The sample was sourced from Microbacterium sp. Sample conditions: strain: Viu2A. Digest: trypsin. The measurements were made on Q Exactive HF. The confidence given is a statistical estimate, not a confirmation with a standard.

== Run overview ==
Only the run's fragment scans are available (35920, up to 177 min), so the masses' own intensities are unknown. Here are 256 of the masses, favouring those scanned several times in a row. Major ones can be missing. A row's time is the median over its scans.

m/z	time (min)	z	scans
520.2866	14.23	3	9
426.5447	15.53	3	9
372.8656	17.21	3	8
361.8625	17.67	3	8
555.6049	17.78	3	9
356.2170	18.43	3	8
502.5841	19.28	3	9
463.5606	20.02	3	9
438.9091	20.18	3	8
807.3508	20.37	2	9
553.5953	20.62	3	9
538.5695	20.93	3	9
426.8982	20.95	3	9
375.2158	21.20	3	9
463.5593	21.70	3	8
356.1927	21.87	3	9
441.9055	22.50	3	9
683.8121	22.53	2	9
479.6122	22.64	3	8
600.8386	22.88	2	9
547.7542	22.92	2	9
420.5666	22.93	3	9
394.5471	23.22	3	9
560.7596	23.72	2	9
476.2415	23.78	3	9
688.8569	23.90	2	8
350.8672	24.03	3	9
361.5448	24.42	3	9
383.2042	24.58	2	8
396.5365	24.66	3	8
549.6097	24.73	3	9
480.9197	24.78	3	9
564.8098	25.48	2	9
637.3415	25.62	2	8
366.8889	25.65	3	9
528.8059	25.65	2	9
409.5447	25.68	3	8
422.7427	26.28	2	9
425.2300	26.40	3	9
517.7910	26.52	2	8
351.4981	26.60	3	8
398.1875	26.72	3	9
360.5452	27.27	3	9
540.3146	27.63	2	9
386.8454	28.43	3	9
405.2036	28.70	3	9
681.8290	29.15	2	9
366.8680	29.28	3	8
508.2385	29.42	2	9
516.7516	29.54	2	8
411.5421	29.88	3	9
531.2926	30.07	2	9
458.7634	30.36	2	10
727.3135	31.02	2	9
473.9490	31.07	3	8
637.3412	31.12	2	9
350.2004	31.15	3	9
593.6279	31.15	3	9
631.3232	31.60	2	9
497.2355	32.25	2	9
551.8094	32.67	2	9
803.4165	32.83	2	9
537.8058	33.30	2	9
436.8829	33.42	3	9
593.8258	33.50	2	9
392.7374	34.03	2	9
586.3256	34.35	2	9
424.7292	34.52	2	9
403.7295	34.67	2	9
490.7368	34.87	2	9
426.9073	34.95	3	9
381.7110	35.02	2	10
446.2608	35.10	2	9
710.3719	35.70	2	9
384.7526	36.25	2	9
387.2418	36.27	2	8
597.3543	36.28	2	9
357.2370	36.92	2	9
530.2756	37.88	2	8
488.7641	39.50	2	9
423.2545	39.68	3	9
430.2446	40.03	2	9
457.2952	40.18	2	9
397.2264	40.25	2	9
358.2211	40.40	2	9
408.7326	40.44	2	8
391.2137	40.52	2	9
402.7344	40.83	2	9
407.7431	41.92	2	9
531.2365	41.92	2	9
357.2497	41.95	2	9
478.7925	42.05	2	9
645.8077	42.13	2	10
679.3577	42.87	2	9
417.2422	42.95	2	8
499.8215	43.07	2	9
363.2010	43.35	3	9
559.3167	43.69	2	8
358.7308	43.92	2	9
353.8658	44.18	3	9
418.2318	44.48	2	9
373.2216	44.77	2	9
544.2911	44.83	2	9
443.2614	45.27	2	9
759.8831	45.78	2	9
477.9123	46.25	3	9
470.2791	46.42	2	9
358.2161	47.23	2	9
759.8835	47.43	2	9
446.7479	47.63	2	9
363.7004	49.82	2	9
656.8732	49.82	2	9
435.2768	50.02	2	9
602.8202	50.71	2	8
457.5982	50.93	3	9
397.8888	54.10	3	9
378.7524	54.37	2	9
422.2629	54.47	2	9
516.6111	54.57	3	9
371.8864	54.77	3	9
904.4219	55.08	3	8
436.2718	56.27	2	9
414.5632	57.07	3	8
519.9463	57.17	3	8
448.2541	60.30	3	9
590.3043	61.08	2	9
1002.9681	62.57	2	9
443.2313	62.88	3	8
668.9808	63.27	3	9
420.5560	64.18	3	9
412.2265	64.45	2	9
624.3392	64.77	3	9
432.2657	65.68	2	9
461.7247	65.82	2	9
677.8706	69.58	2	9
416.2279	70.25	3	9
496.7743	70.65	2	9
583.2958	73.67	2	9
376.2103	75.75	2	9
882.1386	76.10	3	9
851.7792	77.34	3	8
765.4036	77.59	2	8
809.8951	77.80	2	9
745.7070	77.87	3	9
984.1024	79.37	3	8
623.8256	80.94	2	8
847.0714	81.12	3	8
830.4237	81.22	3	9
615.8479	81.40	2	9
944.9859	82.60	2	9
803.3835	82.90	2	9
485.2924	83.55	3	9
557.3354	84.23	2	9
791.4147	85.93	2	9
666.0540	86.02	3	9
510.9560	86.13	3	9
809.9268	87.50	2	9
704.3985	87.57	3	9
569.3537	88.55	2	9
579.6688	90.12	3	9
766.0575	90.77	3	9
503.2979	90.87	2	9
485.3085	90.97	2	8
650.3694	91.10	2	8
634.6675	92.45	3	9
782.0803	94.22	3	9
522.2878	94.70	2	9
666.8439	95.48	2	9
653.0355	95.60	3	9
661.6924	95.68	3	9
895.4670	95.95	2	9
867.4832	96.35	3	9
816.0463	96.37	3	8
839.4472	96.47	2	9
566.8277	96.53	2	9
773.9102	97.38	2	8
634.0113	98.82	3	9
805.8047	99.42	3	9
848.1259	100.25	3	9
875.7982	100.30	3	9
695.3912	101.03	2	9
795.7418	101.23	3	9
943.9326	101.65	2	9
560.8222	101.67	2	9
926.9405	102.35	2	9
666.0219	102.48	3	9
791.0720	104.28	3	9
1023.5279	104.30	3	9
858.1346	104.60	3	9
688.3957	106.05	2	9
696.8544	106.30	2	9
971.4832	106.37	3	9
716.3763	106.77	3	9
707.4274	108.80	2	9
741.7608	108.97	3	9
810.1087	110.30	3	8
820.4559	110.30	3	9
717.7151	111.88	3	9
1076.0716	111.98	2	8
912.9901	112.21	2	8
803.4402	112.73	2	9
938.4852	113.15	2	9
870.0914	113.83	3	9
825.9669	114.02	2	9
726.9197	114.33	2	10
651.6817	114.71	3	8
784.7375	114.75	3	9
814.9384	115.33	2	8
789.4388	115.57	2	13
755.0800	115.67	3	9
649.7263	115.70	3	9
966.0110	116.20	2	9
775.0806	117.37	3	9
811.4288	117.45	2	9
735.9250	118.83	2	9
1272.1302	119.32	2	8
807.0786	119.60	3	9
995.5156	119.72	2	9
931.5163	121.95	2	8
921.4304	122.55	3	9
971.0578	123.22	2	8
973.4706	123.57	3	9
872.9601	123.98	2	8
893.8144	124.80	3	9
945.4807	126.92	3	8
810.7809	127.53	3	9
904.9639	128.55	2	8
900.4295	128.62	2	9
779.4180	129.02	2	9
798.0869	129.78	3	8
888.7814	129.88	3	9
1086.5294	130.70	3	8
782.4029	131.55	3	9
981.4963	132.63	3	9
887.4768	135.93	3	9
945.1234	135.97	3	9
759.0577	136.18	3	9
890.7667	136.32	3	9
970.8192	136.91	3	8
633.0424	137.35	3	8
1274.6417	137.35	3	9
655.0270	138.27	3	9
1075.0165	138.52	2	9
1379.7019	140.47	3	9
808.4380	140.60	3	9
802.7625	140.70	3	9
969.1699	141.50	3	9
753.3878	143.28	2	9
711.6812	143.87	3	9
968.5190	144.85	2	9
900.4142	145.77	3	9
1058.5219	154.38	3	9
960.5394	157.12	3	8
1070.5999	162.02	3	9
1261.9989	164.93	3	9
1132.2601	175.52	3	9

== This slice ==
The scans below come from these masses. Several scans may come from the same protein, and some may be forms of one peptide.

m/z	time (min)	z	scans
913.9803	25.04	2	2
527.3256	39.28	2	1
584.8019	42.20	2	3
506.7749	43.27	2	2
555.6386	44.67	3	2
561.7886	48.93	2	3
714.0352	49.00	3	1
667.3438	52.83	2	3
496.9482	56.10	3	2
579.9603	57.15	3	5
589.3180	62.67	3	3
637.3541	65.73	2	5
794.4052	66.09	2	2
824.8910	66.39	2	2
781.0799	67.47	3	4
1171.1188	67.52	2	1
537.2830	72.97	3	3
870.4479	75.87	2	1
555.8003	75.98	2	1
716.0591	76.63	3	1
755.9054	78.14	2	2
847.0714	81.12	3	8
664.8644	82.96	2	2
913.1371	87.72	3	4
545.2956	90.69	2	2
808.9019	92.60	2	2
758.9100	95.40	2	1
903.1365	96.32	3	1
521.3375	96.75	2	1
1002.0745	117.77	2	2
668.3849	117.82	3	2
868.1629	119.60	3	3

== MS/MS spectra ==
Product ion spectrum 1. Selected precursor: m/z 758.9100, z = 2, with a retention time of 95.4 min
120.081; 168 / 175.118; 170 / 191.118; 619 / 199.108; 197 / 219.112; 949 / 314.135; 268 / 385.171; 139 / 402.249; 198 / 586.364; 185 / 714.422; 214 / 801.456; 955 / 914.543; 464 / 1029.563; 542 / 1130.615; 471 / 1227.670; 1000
Call: AFAPTDLSQAIAGVR (firm)
Protein: Shikimate 5-dehydrogenase (PWF71_00265, A0AAJ5VBH3, Microbacterium maritypicum)
Fragment annotation:
y_12+: 1227.670
y_8+: 801.456
b_2+: 219.112
a_2+: 191.118
y_10+: 1029.563
y_11+: 1130.615
y_9+: 914.543
PTD internal: 314.135
y_7+: 714.422
y_4+: 402.249
PT internal: 199.108
y_6+: 586.364
y_1+: 175.118
Imm-F: 120.081
APTD internal: 385.171

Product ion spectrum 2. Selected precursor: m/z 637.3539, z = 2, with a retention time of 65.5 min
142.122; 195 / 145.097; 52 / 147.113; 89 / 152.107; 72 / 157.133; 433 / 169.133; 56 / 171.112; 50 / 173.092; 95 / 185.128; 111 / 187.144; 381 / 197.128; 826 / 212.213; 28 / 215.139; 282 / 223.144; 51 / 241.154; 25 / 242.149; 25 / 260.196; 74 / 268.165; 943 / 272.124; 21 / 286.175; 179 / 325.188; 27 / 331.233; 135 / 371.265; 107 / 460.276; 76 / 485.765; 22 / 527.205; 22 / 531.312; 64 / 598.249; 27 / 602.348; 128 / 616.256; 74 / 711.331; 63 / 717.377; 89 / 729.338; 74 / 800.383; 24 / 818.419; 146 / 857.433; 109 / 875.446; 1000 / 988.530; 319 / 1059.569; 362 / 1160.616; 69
Call: LTAIGTDAAEALK (firm)
Protein: Transaldolase (tal, A0ACD4BAX5, Microbacterium maritypicum)
Fragment annotation:
y_9+: 875.446
b_3-H2O+: 268.165
b_2-H2O+: 197.128
AI-CO internal: 157.133
a_2+: 187.144
y_11+: 1059.569
y_10+: 988.530
b_2+: 215.139
b_3+: 286.175
y_8+: 818.419
y_3+: 331.233
y_6+: 602.348
AI internal: 185.128
y_9-H2O+: 857.433
TA internal: 173.092
y_7+: 717.377
y_1+: 147.113
y_4+: 460.276
y_2+: 260.196
y_12+: 1160.616
y_5+: 531.312
TA-CO internal: 145.097
IG internal: 171.112
AIG internal: 242.149
y_10-H2O++: 485.765
AAE internal: 272.124

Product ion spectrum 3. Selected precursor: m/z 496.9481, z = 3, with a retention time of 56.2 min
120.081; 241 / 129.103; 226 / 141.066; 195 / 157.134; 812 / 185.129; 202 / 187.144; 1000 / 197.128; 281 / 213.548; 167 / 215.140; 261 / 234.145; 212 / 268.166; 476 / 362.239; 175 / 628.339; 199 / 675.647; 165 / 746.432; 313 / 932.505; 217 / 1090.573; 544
Against scan 2, the neutral mass is about 215.13 Da heavier. Shared peaks include scan 2's b_2+. Moved by the same mass: scan 2's y_1+ to 362.239 (y_3+ here), y_5+ to 746.432 (y_7+ here), y_7+ to 932.505 (y_9+ here), y_9+ to 1090.573 (y_11+ here).
Call: LTAIGTDAAEALKSK (good)
Protein: Transaldolase (tal, A0ACD4BAX5, Microbacterium maritypicum)
Fragment annotation:
a_2+: 187.144
AI-CO internal: 157.134
y_11+: 1090.573
b_3-H2O+: 268.166
y_7+: 746.432
b_2-H2O+: 197.128
b_2+: 215.140
y_1-H2O+: 129.103
y_9+: 932.505
y_2+: 234.145
AI internal: 185.129
b_13++: 628.339
y_3+: 362.239

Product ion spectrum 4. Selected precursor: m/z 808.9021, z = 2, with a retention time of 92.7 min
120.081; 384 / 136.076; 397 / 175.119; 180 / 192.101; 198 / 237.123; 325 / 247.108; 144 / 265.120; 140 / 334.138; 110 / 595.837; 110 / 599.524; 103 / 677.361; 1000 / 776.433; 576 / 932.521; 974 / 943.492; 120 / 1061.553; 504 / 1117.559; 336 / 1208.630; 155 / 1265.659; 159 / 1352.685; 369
Call: YTSGFEGVVPYIER (firm)
Protein: UvrABC system protein A (uvrA, A0AAD4A0N0, Microbacterium maritypicum)
Fragment annotation:
y_5+: 677.361
y_8+: 932.521
y_6+: 776.433
y_9+: 1061.553
Imm-Y: 136.076
Imm-F: 120.081
y_12+: 1352.685
a_2+: 237.123
y_1+: 175.119
y_11+: 1265.659
y_10+: 1208.630
b_2-H2O+: 247.108
b_2+: 265.120
b_3-H2O+: 334.138

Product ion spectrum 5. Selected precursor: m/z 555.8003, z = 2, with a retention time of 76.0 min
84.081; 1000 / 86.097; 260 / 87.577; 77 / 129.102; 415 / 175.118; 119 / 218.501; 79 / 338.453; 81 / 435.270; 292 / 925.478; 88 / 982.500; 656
Call: KGEFVDLFR (firm)
Protein: UvrABC system protein A (uvrA, A0AAD4A0N0, Microbacterium maritypicum)
Fragment annotation:
Imm-K-NH3: 84.081
y_8+: 982.500
y_3+: 435.270
Imm-L/I: 86.097
y_1+: 175.118
y_7+: 925.478

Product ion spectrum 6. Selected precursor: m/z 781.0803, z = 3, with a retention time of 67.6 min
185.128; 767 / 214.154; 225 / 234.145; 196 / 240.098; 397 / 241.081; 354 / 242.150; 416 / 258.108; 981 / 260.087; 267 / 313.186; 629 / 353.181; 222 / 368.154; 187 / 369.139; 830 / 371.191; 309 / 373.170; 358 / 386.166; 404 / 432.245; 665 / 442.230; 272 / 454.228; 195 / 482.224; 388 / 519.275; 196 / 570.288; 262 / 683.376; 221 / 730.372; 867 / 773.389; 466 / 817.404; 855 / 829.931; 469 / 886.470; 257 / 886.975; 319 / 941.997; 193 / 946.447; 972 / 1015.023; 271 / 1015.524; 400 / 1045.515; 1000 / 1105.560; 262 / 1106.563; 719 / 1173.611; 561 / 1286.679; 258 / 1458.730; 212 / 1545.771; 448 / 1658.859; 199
Call: ALQEQIISGDIKVESPNSPTSK (firm)
Protein: BMP family ABC transporter substrate-binding protein (NMQ05_06230, A0ACD4B9L2, Microbacterium maritypicum)
Fragment annotation:
y_10+: 1045.515
QE internal: 258.108
y_9+: 946.447
y_7+: 730.372
y_8+: 817.404
b_2+: 185.128
y_4+: 432.245
b_3+: 313.186
y_11+: 1173.611
y_16++: 829.931
y_15++: 773.389
y_15+: 1545.771
LQ internal: 242.150
QEQ internal: 386.166
y_19++ isotope: 1015.524
QE-H2O internal: 240.098
ISGD internal: 373.170
y_17++ isotope: 886.975
LQE internal: 371.191
b_4+: 442.230
y_19++: 1015.023
SGD internal: 260.087
b_5+: 570.288
y_17++: 886.470
LQ-CO internal: 214.154
LQE-H2O internal: 353.181
b_6+: 683.376
y_14+: 1458.730
y_16+: 1658.859
y_2+: 234.145
y_5+: 519.275
y_18-NH3++: 941.997
QEQ-H2O internal: 368.154

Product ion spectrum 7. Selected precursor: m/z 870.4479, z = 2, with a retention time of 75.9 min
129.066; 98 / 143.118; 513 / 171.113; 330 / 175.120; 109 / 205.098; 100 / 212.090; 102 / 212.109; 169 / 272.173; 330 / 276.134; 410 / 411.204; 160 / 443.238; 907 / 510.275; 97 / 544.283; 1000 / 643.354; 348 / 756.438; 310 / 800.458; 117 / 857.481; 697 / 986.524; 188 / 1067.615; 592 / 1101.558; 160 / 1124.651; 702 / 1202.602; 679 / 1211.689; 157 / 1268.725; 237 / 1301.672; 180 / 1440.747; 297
Call: GIEGDGSGPITLVTPNGR (firm)
Protein: Oxidoreductase (MLI01_22680, A0A4Y4BBV1, Microbacterium maritypicum)
Fragment annotation:
y_5+: 544.283
y_4+: 443.238
y_11+: 1124.651
y_8+: 857.481
y_10+: 1067.615
a_2+: 143.118
y_6+: 643.354
b_2+: 171.113
y_7+: 756.438
y_15+: 1440.747
y_12+: 1211.689
y_1+: 175.120
Looks chimeric with: FGAYVTDGETNVTIPR (2+), giving b_2+ 205.098, y_2+ 272.173, b_3+ 276.134, y_7+ 800.458, y_9+ 986.524, y_10+ 1101.558, y_11+ 1202.602, y_12+ 1301.672

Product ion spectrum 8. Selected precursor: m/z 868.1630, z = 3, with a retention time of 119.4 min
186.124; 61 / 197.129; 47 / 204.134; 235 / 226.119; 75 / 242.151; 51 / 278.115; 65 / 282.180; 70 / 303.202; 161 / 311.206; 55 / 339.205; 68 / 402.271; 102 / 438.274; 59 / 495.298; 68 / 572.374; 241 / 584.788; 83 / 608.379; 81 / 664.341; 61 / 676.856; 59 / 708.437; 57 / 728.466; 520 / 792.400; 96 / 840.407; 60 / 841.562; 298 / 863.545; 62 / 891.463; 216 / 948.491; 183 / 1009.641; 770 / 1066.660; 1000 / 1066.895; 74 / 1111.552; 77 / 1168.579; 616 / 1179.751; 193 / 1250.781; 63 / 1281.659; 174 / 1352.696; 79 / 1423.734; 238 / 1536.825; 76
Call: no reliable match

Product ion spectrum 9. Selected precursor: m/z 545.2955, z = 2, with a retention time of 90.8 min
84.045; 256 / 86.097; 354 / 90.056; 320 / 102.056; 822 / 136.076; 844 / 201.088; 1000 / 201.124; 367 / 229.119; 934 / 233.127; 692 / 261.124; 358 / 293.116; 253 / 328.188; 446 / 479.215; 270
Call: VEVVLAPYEA (good)
Protein: GuaB3 family IMP dehydrogenase-related protein (NMQ05_05310, A0ACD4BCW0, Microbacterium maritypicum)
Fragment annotation:
y_2-H2O+: 201.088
b_2+: 229.119
Imm-Y: 136.076
Imm-E: 102.056
PY-CO internal: 233.127
b_3+: 328.188
a_2+: 201.124
PY internal: 261.124
Imm-L/I: 86.097
y_1+: 90.056
y_4+: 479.215
Imm-E-H2O: 84.045
YE internal: 293.116

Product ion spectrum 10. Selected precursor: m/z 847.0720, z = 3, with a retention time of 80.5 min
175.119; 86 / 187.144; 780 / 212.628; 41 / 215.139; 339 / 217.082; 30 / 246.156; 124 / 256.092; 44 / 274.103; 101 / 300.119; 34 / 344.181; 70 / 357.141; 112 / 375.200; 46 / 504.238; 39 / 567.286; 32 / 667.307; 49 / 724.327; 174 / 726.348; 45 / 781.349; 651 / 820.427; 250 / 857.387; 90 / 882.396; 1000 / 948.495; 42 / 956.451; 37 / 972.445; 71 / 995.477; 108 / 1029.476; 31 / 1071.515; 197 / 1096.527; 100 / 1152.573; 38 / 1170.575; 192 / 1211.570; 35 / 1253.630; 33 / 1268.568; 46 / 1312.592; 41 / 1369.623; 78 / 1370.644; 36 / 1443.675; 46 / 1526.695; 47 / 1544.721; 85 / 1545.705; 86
Call: TLEATFDHGVVTGDTITGGYEEAR (firm)
Protein: Transaldolase (tal, A0ACD4BAX5, Microbacterium maritypicum)
Fragment annotation:
y_8+: 882.396
a_2+: 187.144
y_7+: 781.349
b_2+: 215.139
b_10+: 1071.515
b_11+: 1170.575
y_6+: 724.327
y_2+: 246.156
y_9+: 995.477
TGD internal: 274.103
y_10+: 1096.527
y_1+: 175.119
b_15+: 1544.721
y_13+: 1369.623
b_9+: 972.445
b_3+: 344.181
y_5+: 667.307
b_15-H2O+: 1526.695
b_14+: 1443.675
y_3+: 375.200
y_12+: 1268.568
TGD-H2O internal: 256.092
y_4+: 504.238
b_11-H2O+: 1152.573
y_11+: 1211.570
b_12-H2O+: 1253.630
DT internal: 217.082

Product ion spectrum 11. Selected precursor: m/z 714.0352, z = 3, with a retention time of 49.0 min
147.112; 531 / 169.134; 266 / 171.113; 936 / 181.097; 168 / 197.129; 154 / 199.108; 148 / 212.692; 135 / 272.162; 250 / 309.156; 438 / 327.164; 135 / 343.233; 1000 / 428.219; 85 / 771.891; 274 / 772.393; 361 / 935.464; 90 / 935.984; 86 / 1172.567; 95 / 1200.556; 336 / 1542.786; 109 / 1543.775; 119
Call: GLTPTQPSAAGDDRTESIPVK (good)
Protein: Dihydrolipoamide acetyltransferase component of pyruvate dehydrogenase complex (MLI01_03260, A0A4Y4B106, Microbacterium maritypicum)
Fragment annotation:
y_3+: 343.233
b_2+: 171.113
y_1+: 147.112
PTQ-H2O internal: 309.156
y_15++ isotope: 772.393
y_15++: 771.891
PV-CO internal: 169.134
b_3+: 272.162
TP-H2O internal: 181.097
PV internal: 197.129
TP internal: 199.108
PTQ internal: 327.164
y_15+: 1542.786

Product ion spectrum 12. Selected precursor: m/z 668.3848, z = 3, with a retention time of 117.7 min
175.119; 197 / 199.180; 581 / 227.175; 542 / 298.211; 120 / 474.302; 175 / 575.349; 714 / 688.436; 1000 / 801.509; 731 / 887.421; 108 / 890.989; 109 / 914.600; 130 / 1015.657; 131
Call: LLAEGSTGSATTLIITSLVR (good)
Protein: ATP synthase subunit delta (atpH, A0AAD3ZZS2, Microbacterium maritypicum)
Fragment annotation:
y_6+: 688.436
y_7+: 801.509
y_5+: 575.349
a_2+: 199.180
b_2+: 227.175
y_1+: 175.119
y_4+: 474.302
y_9+: 1015.657
y_8+: 914.600
b_3+: 298.211

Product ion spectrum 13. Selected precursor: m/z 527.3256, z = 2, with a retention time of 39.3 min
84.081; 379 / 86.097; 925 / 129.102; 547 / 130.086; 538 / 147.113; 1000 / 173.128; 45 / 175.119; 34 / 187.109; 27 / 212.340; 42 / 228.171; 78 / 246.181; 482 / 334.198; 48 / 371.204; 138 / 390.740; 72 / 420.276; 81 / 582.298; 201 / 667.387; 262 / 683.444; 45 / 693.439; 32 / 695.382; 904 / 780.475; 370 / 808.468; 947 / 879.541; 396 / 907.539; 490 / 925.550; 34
Call: VDRPNLLVK (firm)
Protein: Transaldolase (tal, A0ACD4BAX5, Microbacterium maritypicum)
Fragment annotation:
y_1+: 147.113
b_7+: 808.468
Imm-L/I: 86.097
b_6+: 695.382
y_1-H2O+: 129.102
y_1-NH3+: 130.086
b_8+: 907.539
y_2+: 246.181
a_8+: 879.541
Imm-K-NH3: 84.081
a_7+: 780.475
a_6+: 667.387
b_5+: 582.298
b_3+: 371.204
y_7++: 420.276
y_2-H2O+: 228.171
y_6+: 683.444
a_2+: 187.109

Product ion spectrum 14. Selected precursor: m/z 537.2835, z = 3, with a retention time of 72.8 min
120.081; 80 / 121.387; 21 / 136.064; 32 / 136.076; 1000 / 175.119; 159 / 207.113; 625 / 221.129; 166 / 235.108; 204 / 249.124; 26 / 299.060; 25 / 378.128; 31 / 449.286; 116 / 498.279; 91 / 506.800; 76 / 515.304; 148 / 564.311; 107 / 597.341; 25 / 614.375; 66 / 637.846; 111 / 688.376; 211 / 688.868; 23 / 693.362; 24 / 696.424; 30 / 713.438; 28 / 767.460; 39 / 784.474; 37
Call: AYTFDDIAVVPSRR (firm)
Protein: GuaB3 family IMP dehydrogenase-related protein (NMQ05_05310, A0ACD4BCW0, Microbacterium maritypicum)
Fragment annotation:
Imm-Y: 136.076
a_2+: 207.113
y_12++: 688.376
b_2+: 235.108
TF-CO internal: 221.129
y_1+: 175.119
y_4+: 515.304
y_8++: 449.286
y_11++: 637.846
y_10++: 564.311
y_4-NH3+: 498.279
Imm-F: 120.081
y_9++: 506.800
y_5+: 614.375
y_7-NH3+: 767.460
y_7+: 784.474
FDD internal: 378.128
y_6-NH3+: 696.424
y_6+: 713.438
TF internal: 249.124
y_5-NH3+: 597.341

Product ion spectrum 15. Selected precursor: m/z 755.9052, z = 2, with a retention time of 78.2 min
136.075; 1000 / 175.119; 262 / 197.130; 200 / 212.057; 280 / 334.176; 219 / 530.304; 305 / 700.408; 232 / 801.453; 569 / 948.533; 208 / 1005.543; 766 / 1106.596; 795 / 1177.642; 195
Call: VAYATGFTGLGVGAAR (firm)
Protein: Oxidoreductase (MLI01_22680, A0A4Y4BBV1, Microbacterium maritypicum)
Fragment annotation:
Imm-Y: 136.075
y_12+: 1106.596
y_11+: 1005.543
y_9+: 801.453
y_6+: 530.304
y_1+: 175.119
y_8+: 700.408
b_3+: 334.176
y_10+: 948.533
y_13+: 1177.642

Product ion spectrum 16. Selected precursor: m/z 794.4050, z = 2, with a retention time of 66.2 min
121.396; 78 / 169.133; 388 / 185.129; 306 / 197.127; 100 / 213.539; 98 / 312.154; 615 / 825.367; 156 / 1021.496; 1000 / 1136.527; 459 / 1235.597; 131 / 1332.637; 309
Call: IAAPVDPVYETAEGR (good)
Protein: Glycosyl/glycerophosphate transferase (MLI01_17210, A0A4Y4B5B2, Microbacterium maritypicum)
Fragment annotation:
y_9+: 1021.496
PVD internal: 312.154
y_10+: 1136.527
PV-CO internal: 169.133
y_12+: 1332.637
b_2+: 185.129
y_7+: 825.367
y_11+: 1235.597
PV internal: 197.127

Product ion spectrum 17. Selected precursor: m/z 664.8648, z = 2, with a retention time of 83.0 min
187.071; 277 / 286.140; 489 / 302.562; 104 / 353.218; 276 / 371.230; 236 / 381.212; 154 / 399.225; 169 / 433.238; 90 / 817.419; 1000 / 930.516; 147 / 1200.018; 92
Call: EGVIIPWTTQGK (good)
Protein: UvrABC system protein A (uvrA, A0AAD4A0N0, Microbacterium maritypicum)
Fragment annotation:
y_7+: 817.419
b_3+: 286.140
b_2+: 187.071
a_4+: 371.230
b_4+: 399.225
b_4-H2O+: 381.212
y_8+: 930.516
y_4+: 433.238

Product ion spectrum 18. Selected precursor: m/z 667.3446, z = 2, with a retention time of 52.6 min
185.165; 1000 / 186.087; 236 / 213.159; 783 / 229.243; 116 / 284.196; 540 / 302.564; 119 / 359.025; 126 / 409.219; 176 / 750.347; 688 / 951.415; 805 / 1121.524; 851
Call: VIAVSNPEDAYR (good)
Protein: Alpha-ketoacid dehydrogenase subunit beta (NMQ05_09280, A0ACD4B147, Microbacterium maritypicum)
Fragment annotation:
a_2+: 185.165
y_10+: 1121.524
y_8+: 951.415
b_2+: 213.159
y_6+: 750.347
b_3+: 284.196
y_3+: 409.219

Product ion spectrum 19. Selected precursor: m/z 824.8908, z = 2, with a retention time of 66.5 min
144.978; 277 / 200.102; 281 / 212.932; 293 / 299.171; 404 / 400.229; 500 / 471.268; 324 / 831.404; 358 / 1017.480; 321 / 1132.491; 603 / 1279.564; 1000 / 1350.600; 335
Call: VAQAFDADSSWAPQR (firm)
Protein: DUF4245 domain-containing protein (NMQ05_12095, A0ACD4B2U9, Microbacterium maritypicum)
Fragment annotation:
y_11+: 1279.564
y_10+: 1132.491
y_3+: 400.229
b_3+: 299.171
y_7+: 831.404
y_12+: 1350.600
y_4+: 471.268
y_9+: 1017.480
AQ internal: 200.102

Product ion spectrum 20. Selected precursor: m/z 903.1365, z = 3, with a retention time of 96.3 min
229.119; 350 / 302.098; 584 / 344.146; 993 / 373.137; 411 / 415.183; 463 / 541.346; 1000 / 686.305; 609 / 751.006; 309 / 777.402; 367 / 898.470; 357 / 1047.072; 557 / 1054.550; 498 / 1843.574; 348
Call: IDDAAEALIIEGTGQRPETADLVGPR (good)
Protein: Glycosyl/glycerophosphate transferase (MLI01_17210, A0A4Y4B5B2, Microbacterium maritypicum)
Fragment annotation:
y_5+: 541.346
b_3+: 344.146
b_7+: 686.305
DDA internal: 302.098
y_20++: 1047.072
y_10+: 1054.550
b_4+: 415.183
DDAA internal: 373.137
y_15++: 777.402
y_17++: 898.470
b_2+: 229.119

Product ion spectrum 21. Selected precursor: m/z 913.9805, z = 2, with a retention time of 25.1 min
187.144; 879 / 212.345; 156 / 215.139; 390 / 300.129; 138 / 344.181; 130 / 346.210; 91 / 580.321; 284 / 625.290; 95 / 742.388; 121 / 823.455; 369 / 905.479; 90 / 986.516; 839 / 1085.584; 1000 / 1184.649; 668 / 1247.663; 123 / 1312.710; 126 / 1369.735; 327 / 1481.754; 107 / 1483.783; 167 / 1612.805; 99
Call: TIENGQVVYSRPHQAK (firm)
Protein: 50S ribosomal protein L32 (rpmF, A0ACD4B1I9, Microbacterium maritypicum)
Fragment annotation:
y_9+: 1085.584
a_2+: 187.144
y_8+: 986.516
y_10+: 1184.649
b_2+: 215.139
y_7+: 823.455
y_12+: 1369.735
y_5+: 580.321
y_13+: 1483.783
NGQ internal: 300.129
b_3+: 344.181
y_11+: 1312.710
y_13++: 742.388
b_13+: 1481.754
y_14+: 1612.805
b_6-H2O+: 625.290
y_3+: 346.210
precursor-NH3++: 905.479

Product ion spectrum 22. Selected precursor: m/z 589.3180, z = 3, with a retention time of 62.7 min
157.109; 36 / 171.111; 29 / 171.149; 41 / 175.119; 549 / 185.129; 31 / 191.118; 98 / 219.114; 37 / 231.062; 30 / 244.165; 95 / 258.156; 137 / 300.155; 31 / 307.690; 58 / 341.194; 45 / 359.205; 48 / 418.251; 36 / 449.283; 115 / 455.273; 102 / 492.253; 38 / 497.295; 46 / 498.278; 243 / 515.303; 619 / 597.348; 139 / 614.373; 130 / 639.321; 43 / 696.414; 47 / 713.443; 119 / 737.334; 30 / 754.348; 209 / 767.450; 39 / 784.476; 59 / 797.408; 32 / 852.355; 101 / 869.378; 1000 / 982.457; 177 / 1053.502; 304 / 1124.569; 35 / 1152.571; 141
Compared with scan 14, this peptide measures about 156.10 Da heavier. The peaks in common include that scan's y_1+, y_4+, y_5+, y_6+, y_7+ and y_8++.
Call: RAYTFDDIAVVPSRR (firm)
Protein: GuaB3 family IMP dehydrogenase-related protein (NMQ05_05310, A0ACD4BCW0, Microbacterium maritypicum)
Fragment annotation:
b_7+: 869.378
y_4+: 515.303
y_1+: 175.119
b_9+: 1053.502
y_4-NH3+: 498.278
b_6+: 754.348
b_8+: 982.457
b_10+: 1152.571
y_5-NH3+: 597.348
y_4++: 258.156
y_5+: 614.373
y_6+: 713.443
y_8++: 449.283
b_7-NH3+: 852.355
y_7+: 784.476
y_5++: 307.690
y_6-NH3+: 696.414
y_4-H2O+: 497.295
PSR internal: 341.194
b_5+: 639.321
y_7-NH3+: 767.450
b_4+: 492.253
y_3+: 418.251
y_1-H2O+: 157.109
a_10+: 1124.569
DIA internal: 300.155
IA internal: 185.129
b_6-NH3+: 737.334
DD internal: 231.062
AV internal: 171.111

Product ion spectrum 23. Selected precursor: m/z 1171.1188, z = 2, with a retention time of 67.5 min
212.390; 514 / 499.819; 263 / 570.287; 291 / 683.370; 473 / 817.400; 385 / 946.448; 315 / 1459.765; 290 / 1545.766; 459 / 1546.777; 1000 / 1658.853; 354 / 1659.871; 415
The same neutral mass as scan 6, in a different charge state and at about the same time. The peaks in common include scan 6's b_5+, b_6+, y_8+, y_9+, y_15+ and y_16+.
Call: ALQEQIISGDIKVESPNSPTSK (tentative)
Protein: BMP family ABC transporter substrate-binding protein (NMQ05_06230, A0ACD4B9L2, Microbacterium maritypicum), if the peptide is right
Fragment annotation:
b_6+: 683.370
y_15+: 1545.766
y_8+: 817.400
y_16+: 1658.853
y_9+: 946.448
b_5+: 570.287

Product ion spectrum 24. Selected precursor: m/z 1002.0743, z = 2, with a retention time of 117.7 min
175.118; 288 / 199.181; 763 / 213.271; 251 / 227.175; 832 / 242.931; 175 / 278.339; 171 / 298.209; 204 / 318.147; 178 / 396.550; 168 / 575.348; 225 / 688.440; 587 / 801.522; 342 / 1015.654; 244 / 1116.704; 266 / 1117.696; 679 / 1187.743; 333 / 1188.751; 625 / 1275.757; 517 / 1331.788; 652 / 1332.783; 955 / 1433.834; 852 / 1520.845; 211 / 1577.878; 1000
The same neutral mass as scan 12, in a different charge state and at about the same time. The peaks in common include scan 12's b_2+, b_3+, y_1+, y_5+, y_6+, y_7+ and y_9+.
Call: LLAEGSTGSATTLIITSLVR (firm)
Protein: ATP synthase subunit delta (atpH, A0AAD3ZZS2, Microbacterium maritypicum)
Fragment annotation:
y_13+ isotope: 1332.783
b_2+: 227.175
a_2+: 199.181
y_13+: 1331.788
y_6+: 688.440
y_7+: 801.522
y_11+: 1187.743
y_1+: 175.118
y_10+: 1116.704
y_9+: 1015.654
y_5+: 575.348
b_3+: 298.209

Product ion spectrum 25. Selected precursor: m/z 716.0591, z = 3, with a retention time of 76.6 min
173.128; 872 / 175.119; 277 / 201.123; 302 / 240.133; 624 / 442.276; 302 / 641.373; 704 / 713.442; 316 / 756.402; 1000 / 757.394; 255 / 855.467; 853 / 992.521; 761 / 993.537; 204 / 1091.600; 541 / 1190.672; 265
Call: VTGLDNLDKVVHVDQAPIGR (good)
Protein: UvrABC system protein A (uvrA, A0AAD4A0N0, Microbacterium maritypicum)
Fragment annotation:
y_7+: 756.402
a_2+: 173.128
y_8+: 855.467
y_9+: 992.521
y_6+: 641.373
b_3-H2O+: 240.133
y_10+: 1091.600
b_2+: 201.123
y_4+: 442.276
y_1+: 175.119
y_11+: 1190.672

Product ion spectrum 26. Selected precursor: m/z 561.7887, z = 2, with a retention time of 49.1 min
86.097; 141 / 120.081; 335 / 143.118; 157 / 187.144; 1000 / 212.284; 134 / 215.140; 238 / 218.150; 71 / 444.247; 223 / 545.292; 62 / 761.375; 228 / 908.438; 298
Call: TLFSETPEAK (firm)
Protein: UvrABC system protein A (uvrA, A0AAD4A0N0, Microbacterium maritypicum)
Fragment annotation:
a_2+: 187.144
Imm-F: 120.081
y_8+: 908.438
b_2+: 215.140
y_7+: 761.375
y_4+: 444.247
Imm-L/I: 86.097
y_2+: 218.150
y_5+: 545.292

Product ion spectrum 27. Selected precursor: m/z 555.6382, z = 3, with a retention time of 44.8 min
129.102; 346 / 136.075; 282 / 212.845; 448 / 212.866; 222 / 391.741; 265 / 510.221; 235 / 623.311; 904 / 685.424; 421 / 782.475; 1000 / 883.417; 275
Call: VTGHDIPYPPAKLEK (good)
Protein: Alpha-ketoacid dehydrogenase subunit beta (NMQ05_09280, A0ACD4B147, Microbacterium maritypicum)
Fragment annotation:
y_7+: 782.475
b_6+: 623.311
y_6+: 685.424
y_1-H2O+: 129.102
Imm-Y: 136.075
b_8+: 883.417
y_7++: 391.741
b_5+: 510.221

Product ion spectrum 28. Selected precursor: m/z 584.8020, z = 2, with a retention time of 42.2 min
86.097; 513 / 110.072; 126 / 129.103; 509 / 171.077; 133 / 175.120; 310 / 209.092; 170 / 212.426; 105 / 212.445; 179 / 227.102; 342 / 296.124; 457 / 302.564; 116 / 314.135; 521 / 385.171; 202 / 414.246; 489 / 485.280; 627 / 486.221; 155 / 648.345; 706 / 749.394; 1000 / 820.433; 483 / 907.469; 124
Call: no reliable match

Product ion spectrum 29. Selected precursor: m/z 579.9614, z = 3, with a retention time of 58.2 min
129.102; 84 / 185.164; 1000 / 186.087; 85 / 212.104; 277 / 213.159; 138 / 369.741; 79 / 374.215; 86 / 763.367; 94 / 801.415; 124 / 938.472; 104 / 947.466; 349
Call: IVGQAAMEHAAGLDAQR (good)
Protein: FAD-binding protein (NMQ05_03100, A0ACD4B7N3, Microbacterium maritypicum)
Fragment annotation:
a_2+: 185.164
b_2+: 213.159
y_8+: 801.415
y_9+: 938.472
y_15++: 763.367
y_3+: 374.215
GQ internal: 186.087

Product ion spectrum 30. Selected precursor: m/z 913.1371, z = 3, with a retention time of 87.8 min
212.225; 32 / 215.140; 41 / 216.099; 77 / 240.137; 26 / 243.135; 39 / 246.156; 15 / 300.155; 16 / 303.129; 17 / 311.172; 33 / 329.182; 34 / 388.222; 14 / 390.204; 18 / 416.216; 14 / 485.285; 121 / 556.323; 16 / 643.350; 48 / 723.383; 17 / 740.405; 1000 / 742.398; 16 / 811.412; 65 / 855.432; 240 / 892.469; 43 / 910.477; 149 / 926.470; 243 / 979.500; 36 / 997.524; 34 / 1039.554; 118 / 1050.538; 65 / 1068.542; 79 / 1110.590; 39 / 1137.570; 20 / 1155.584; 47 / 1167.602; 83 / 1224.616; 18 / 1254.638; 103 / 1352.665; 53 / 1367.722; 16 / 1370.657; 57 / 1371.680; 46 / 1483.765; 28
Call: ELFAAAHAVSASSQLSGALADPSAPAAAR (firm)
Protein: ATP synthase subunit delta (atpH, A0AAD3ZZS2, Microbacterium maritypicum)
Fragment annotation:
y_8+: 740.405
y_10+: 926.470
y_9+: 855.432
b_9+: 910.477
y_5+: 485.285
y_11+: 1039.554
y_14+: 1254.638
y_13+: 1167.602
b_11+: 1068.542
SQ internal: 216.099
b_8+: 811.412
b_11-H2O+: 1050.538
b_14+: 1370.657
b_14-H2O+: 1352.665
y_7+: 643.350
b_12+: 1155.584
b_9-H2O+: 892.469
a_2+: 215.140
y_12+: 1110.590
b_2+: 243.135
b_10-H2O+: 979.500
b_10+: 997.524
SQL internal: 329.182
APAA internal: 311.172
b_15+: 1483.765
b_12-H2O+: 1137.570
b_13-H2O+: 1224.616
b_3+: 390.204
SSQ internal: 303.129
y_8-NH3+: 723.383
y_6+: 556.323
y_15+: 1367.722
LAD internal: 300.155
y_2+: 246.156
SSQL internal: 416.216

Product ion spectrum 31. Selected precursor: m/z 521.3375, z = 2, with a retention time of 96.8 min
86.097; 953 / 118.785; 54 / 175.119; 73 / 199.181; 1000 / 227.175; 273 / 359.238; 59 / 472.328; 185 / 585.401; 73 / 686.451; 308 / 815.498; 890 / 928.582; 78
Call: LIETLLALR (firm)
Protein: UvrABC system protein A (uvrA, A0AAD4A0N0, Microbacterium maritypicum)
Fragment annotation:
a_2+: 199.181
Imm-L/I: 86.097
y_7+: 815.498
y_6+: 686.451
b_2+: 227.175
y_4+: 472.328
y_8+: 928.582
y_1+: 175.119
y_5+: 585.401
y_3+: 359.238

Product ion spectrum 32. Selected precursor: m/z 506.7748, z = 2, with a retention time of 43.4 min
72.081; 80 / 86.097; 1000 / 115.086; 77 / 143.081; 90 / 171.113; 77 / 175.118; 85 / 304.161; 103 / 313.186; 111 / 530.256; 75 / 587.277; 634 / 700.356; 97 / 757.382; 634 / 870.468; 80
Call: AALGIGPEER (firm)
Protein: Glycosyl/glycerophosphate transferase (MLI01_17210, A0A4Y4B5B2, Microbacterium maritypicum)
Fragment annotation:
Imm-L/I: 86.097
y_5+: 587.277
y_7+: 757.382
b_4+: 313.186
y_2+: 304.161
y_6+: 700.356
b_2+: 143.081
y_1+: 175.118
y_8+: 870.468
a_2+: 115.086
LG internal: 171.113
y_4+: 530.256

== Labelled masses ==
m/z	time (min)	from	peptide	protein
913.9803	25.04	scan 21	TIENGQVVYSRPHQAK	rpmF
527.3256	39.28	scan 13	VDRPNLLVK	tal
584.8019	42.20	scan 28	unknown	-
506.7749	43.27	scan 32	AALGIGPEER	Glycosyl/glycerophosphate transferase (A0A4Y4B5B2)
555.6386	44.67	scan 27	VTGHDIPYPPAKLEK	Alpha-ketoacid dehydrogenase subunit beta (A0ACD4B147)
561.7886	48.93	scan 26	TLFSETPEAK	uvrA
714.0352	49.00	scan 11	GLTPTQPSAAGDDRTESIPVK	Dihydrolipoamide acetyltransferase component of pyruvate dehydrogenase complex (A0A4Y4B106)
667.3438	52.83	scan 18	VIAVSNPEDAYR	Alpha-ketoacid dehydrogenase subunit beta (A0ACD4B147)
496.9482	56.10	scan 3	LTAIGTDAAEALKSK	tal
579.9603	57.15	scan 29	IVGQAAMEHAAGLDAQR	FAD-binding protein (A0ACD4B7N3)
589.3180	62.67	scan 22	RAYTFDDIAVVPSRR	GuaB3 family IMP dehydrogenase-related protein (A0ACD4BCW0)
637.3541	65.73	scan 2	LTAIGTDAAEALK	tal
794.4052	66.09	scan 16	IAAPVDPVYETAEGR	Glycosyl/glycerophosphate transferase (A0A4Y4B5B2)
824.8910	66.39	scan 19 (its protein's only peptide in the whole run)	VAQAFDADSSWAPQR	DUF4245 domain-containing protein (A0ACD4B2U9) (rests on one peptide)
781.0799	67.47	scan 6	ALQEQIISGDIKVESPNSPTSK	BMP family ABC transporter substrate-binding protein (A0ACD4B9L2)
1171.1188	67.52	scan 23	ALQEQIISGDIKVESPNSPTSK (uncertain)	BMP family ABC transporter substrate-binding protein (A0ACD4B9L2), if the peptide is right
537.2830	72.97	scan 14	AYTFDDIAVVPSRR	GuaB3 family IMP dehydrogenase-related protein (A0ACD4BCW0)
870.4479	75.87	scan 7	GIEGDGSGPITLVTPNGR	Oxidoreductase (A0A4Y4BBV1)
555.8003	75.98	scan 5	KGEFVDLFR	uvrA
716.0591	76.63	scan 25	VTGLDNLDKVVHVDQAPIGR	uvrA
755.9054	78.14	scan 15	VAYATGFTGLGVGAAR	Oxidoreductase (A0A4Y4BBV1)
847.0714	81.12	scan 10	TLEATFDHGVVTGDTITGGYEEAR	tal
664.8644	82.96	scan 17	EGVIIPWTTQGK	uvrA
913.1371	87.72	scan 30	ELFAAAHAVSASSQLSGALADPSAPAAAR	atpH
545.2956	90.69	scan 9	VEVVLAPYEA	GuaB3 family IMP dehydrogenase-related protein (A0ACD4BCW0)
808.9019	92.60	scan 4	YTSGFEGVVPYIER	uvrA
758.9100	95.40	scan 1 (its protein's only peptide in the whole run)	AFAPTDLSQAIAGVR	Shikimate 5-dehydrogenase (A0AAJ5VBH3) (rests on one peptide)
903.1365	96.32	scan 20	IDDAAEALIIEGTGQRPETADLVGPR	Glycosyl/glycerophosphate transferase (A0A4Y4B5B2)
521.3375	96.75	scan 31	LIETLLALR	uvrA
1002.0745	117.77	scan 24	LLAEGSTGSATTLIITSLVR	atpH
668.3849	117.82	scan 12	LLAEGSTGSATTLIITSLVR	atpH
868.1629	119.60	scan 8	unknown	-

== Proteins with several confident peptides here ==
- Scans 2, 3, 10 and 13: 4 peptides of Transaldolase (tal, A0ACD4BAX5, Microbacterium maritypicum). These scans cover residues 134-142, 217-231 and 300-323 of its 370 residues.
- Scans 4, 5, 17, 25, 26 and 31: 6 peptides of UvrABC system protein A (uvrA, A0AAD4A0N0, Microbacterium maritypicum). These scans cover residues 167-175, 314-325, 383-396, 540-548, 688-707 and 725-734 of its 962 residues.
- Scans 7 and 15: 2 peptides of Oxidoreductase (MLI01_22680, A0A4Y4BBV1, Microbacterium maritypicum). These scans cover residues 220-237 and 379-394 of its 467 residues.
- Scans 9, 14 and 22: 3 peptides of GuaB3 family IMP dehydrogenase-related protein (NMQ05_05310, A0ACD4BCW0, Microbacterium maritypicum). These scans cover residues 13-27 and 362-371 of its 371 residues.
- Scans 12, 24 and 30: 2 peptides of ATP synthase subunit delta (atpH, A0AAD3ZZS2, Microbacterium maritypicum). These scans cover residues 29-57 and 149-168 of its 263 residues.
- Scans 16, 20 and 32: 3 peptides of Glycosyl/glycerophosphate transferase (MLI01_17210, A0A4Y4B5B2, Microbacterium maritypicum). These scans cover residues 6-31, 101-115 and 296-305 of its 478 residues.
- Scans 18 and 27: 2 peptides of Alpha-ketoacid dehydrogenase subunit beta (NMQ05_09280, A0ACD4B147, Microbacterium maritypicum). These scans cover residues 145-156 and 294-308 of its 336 residues.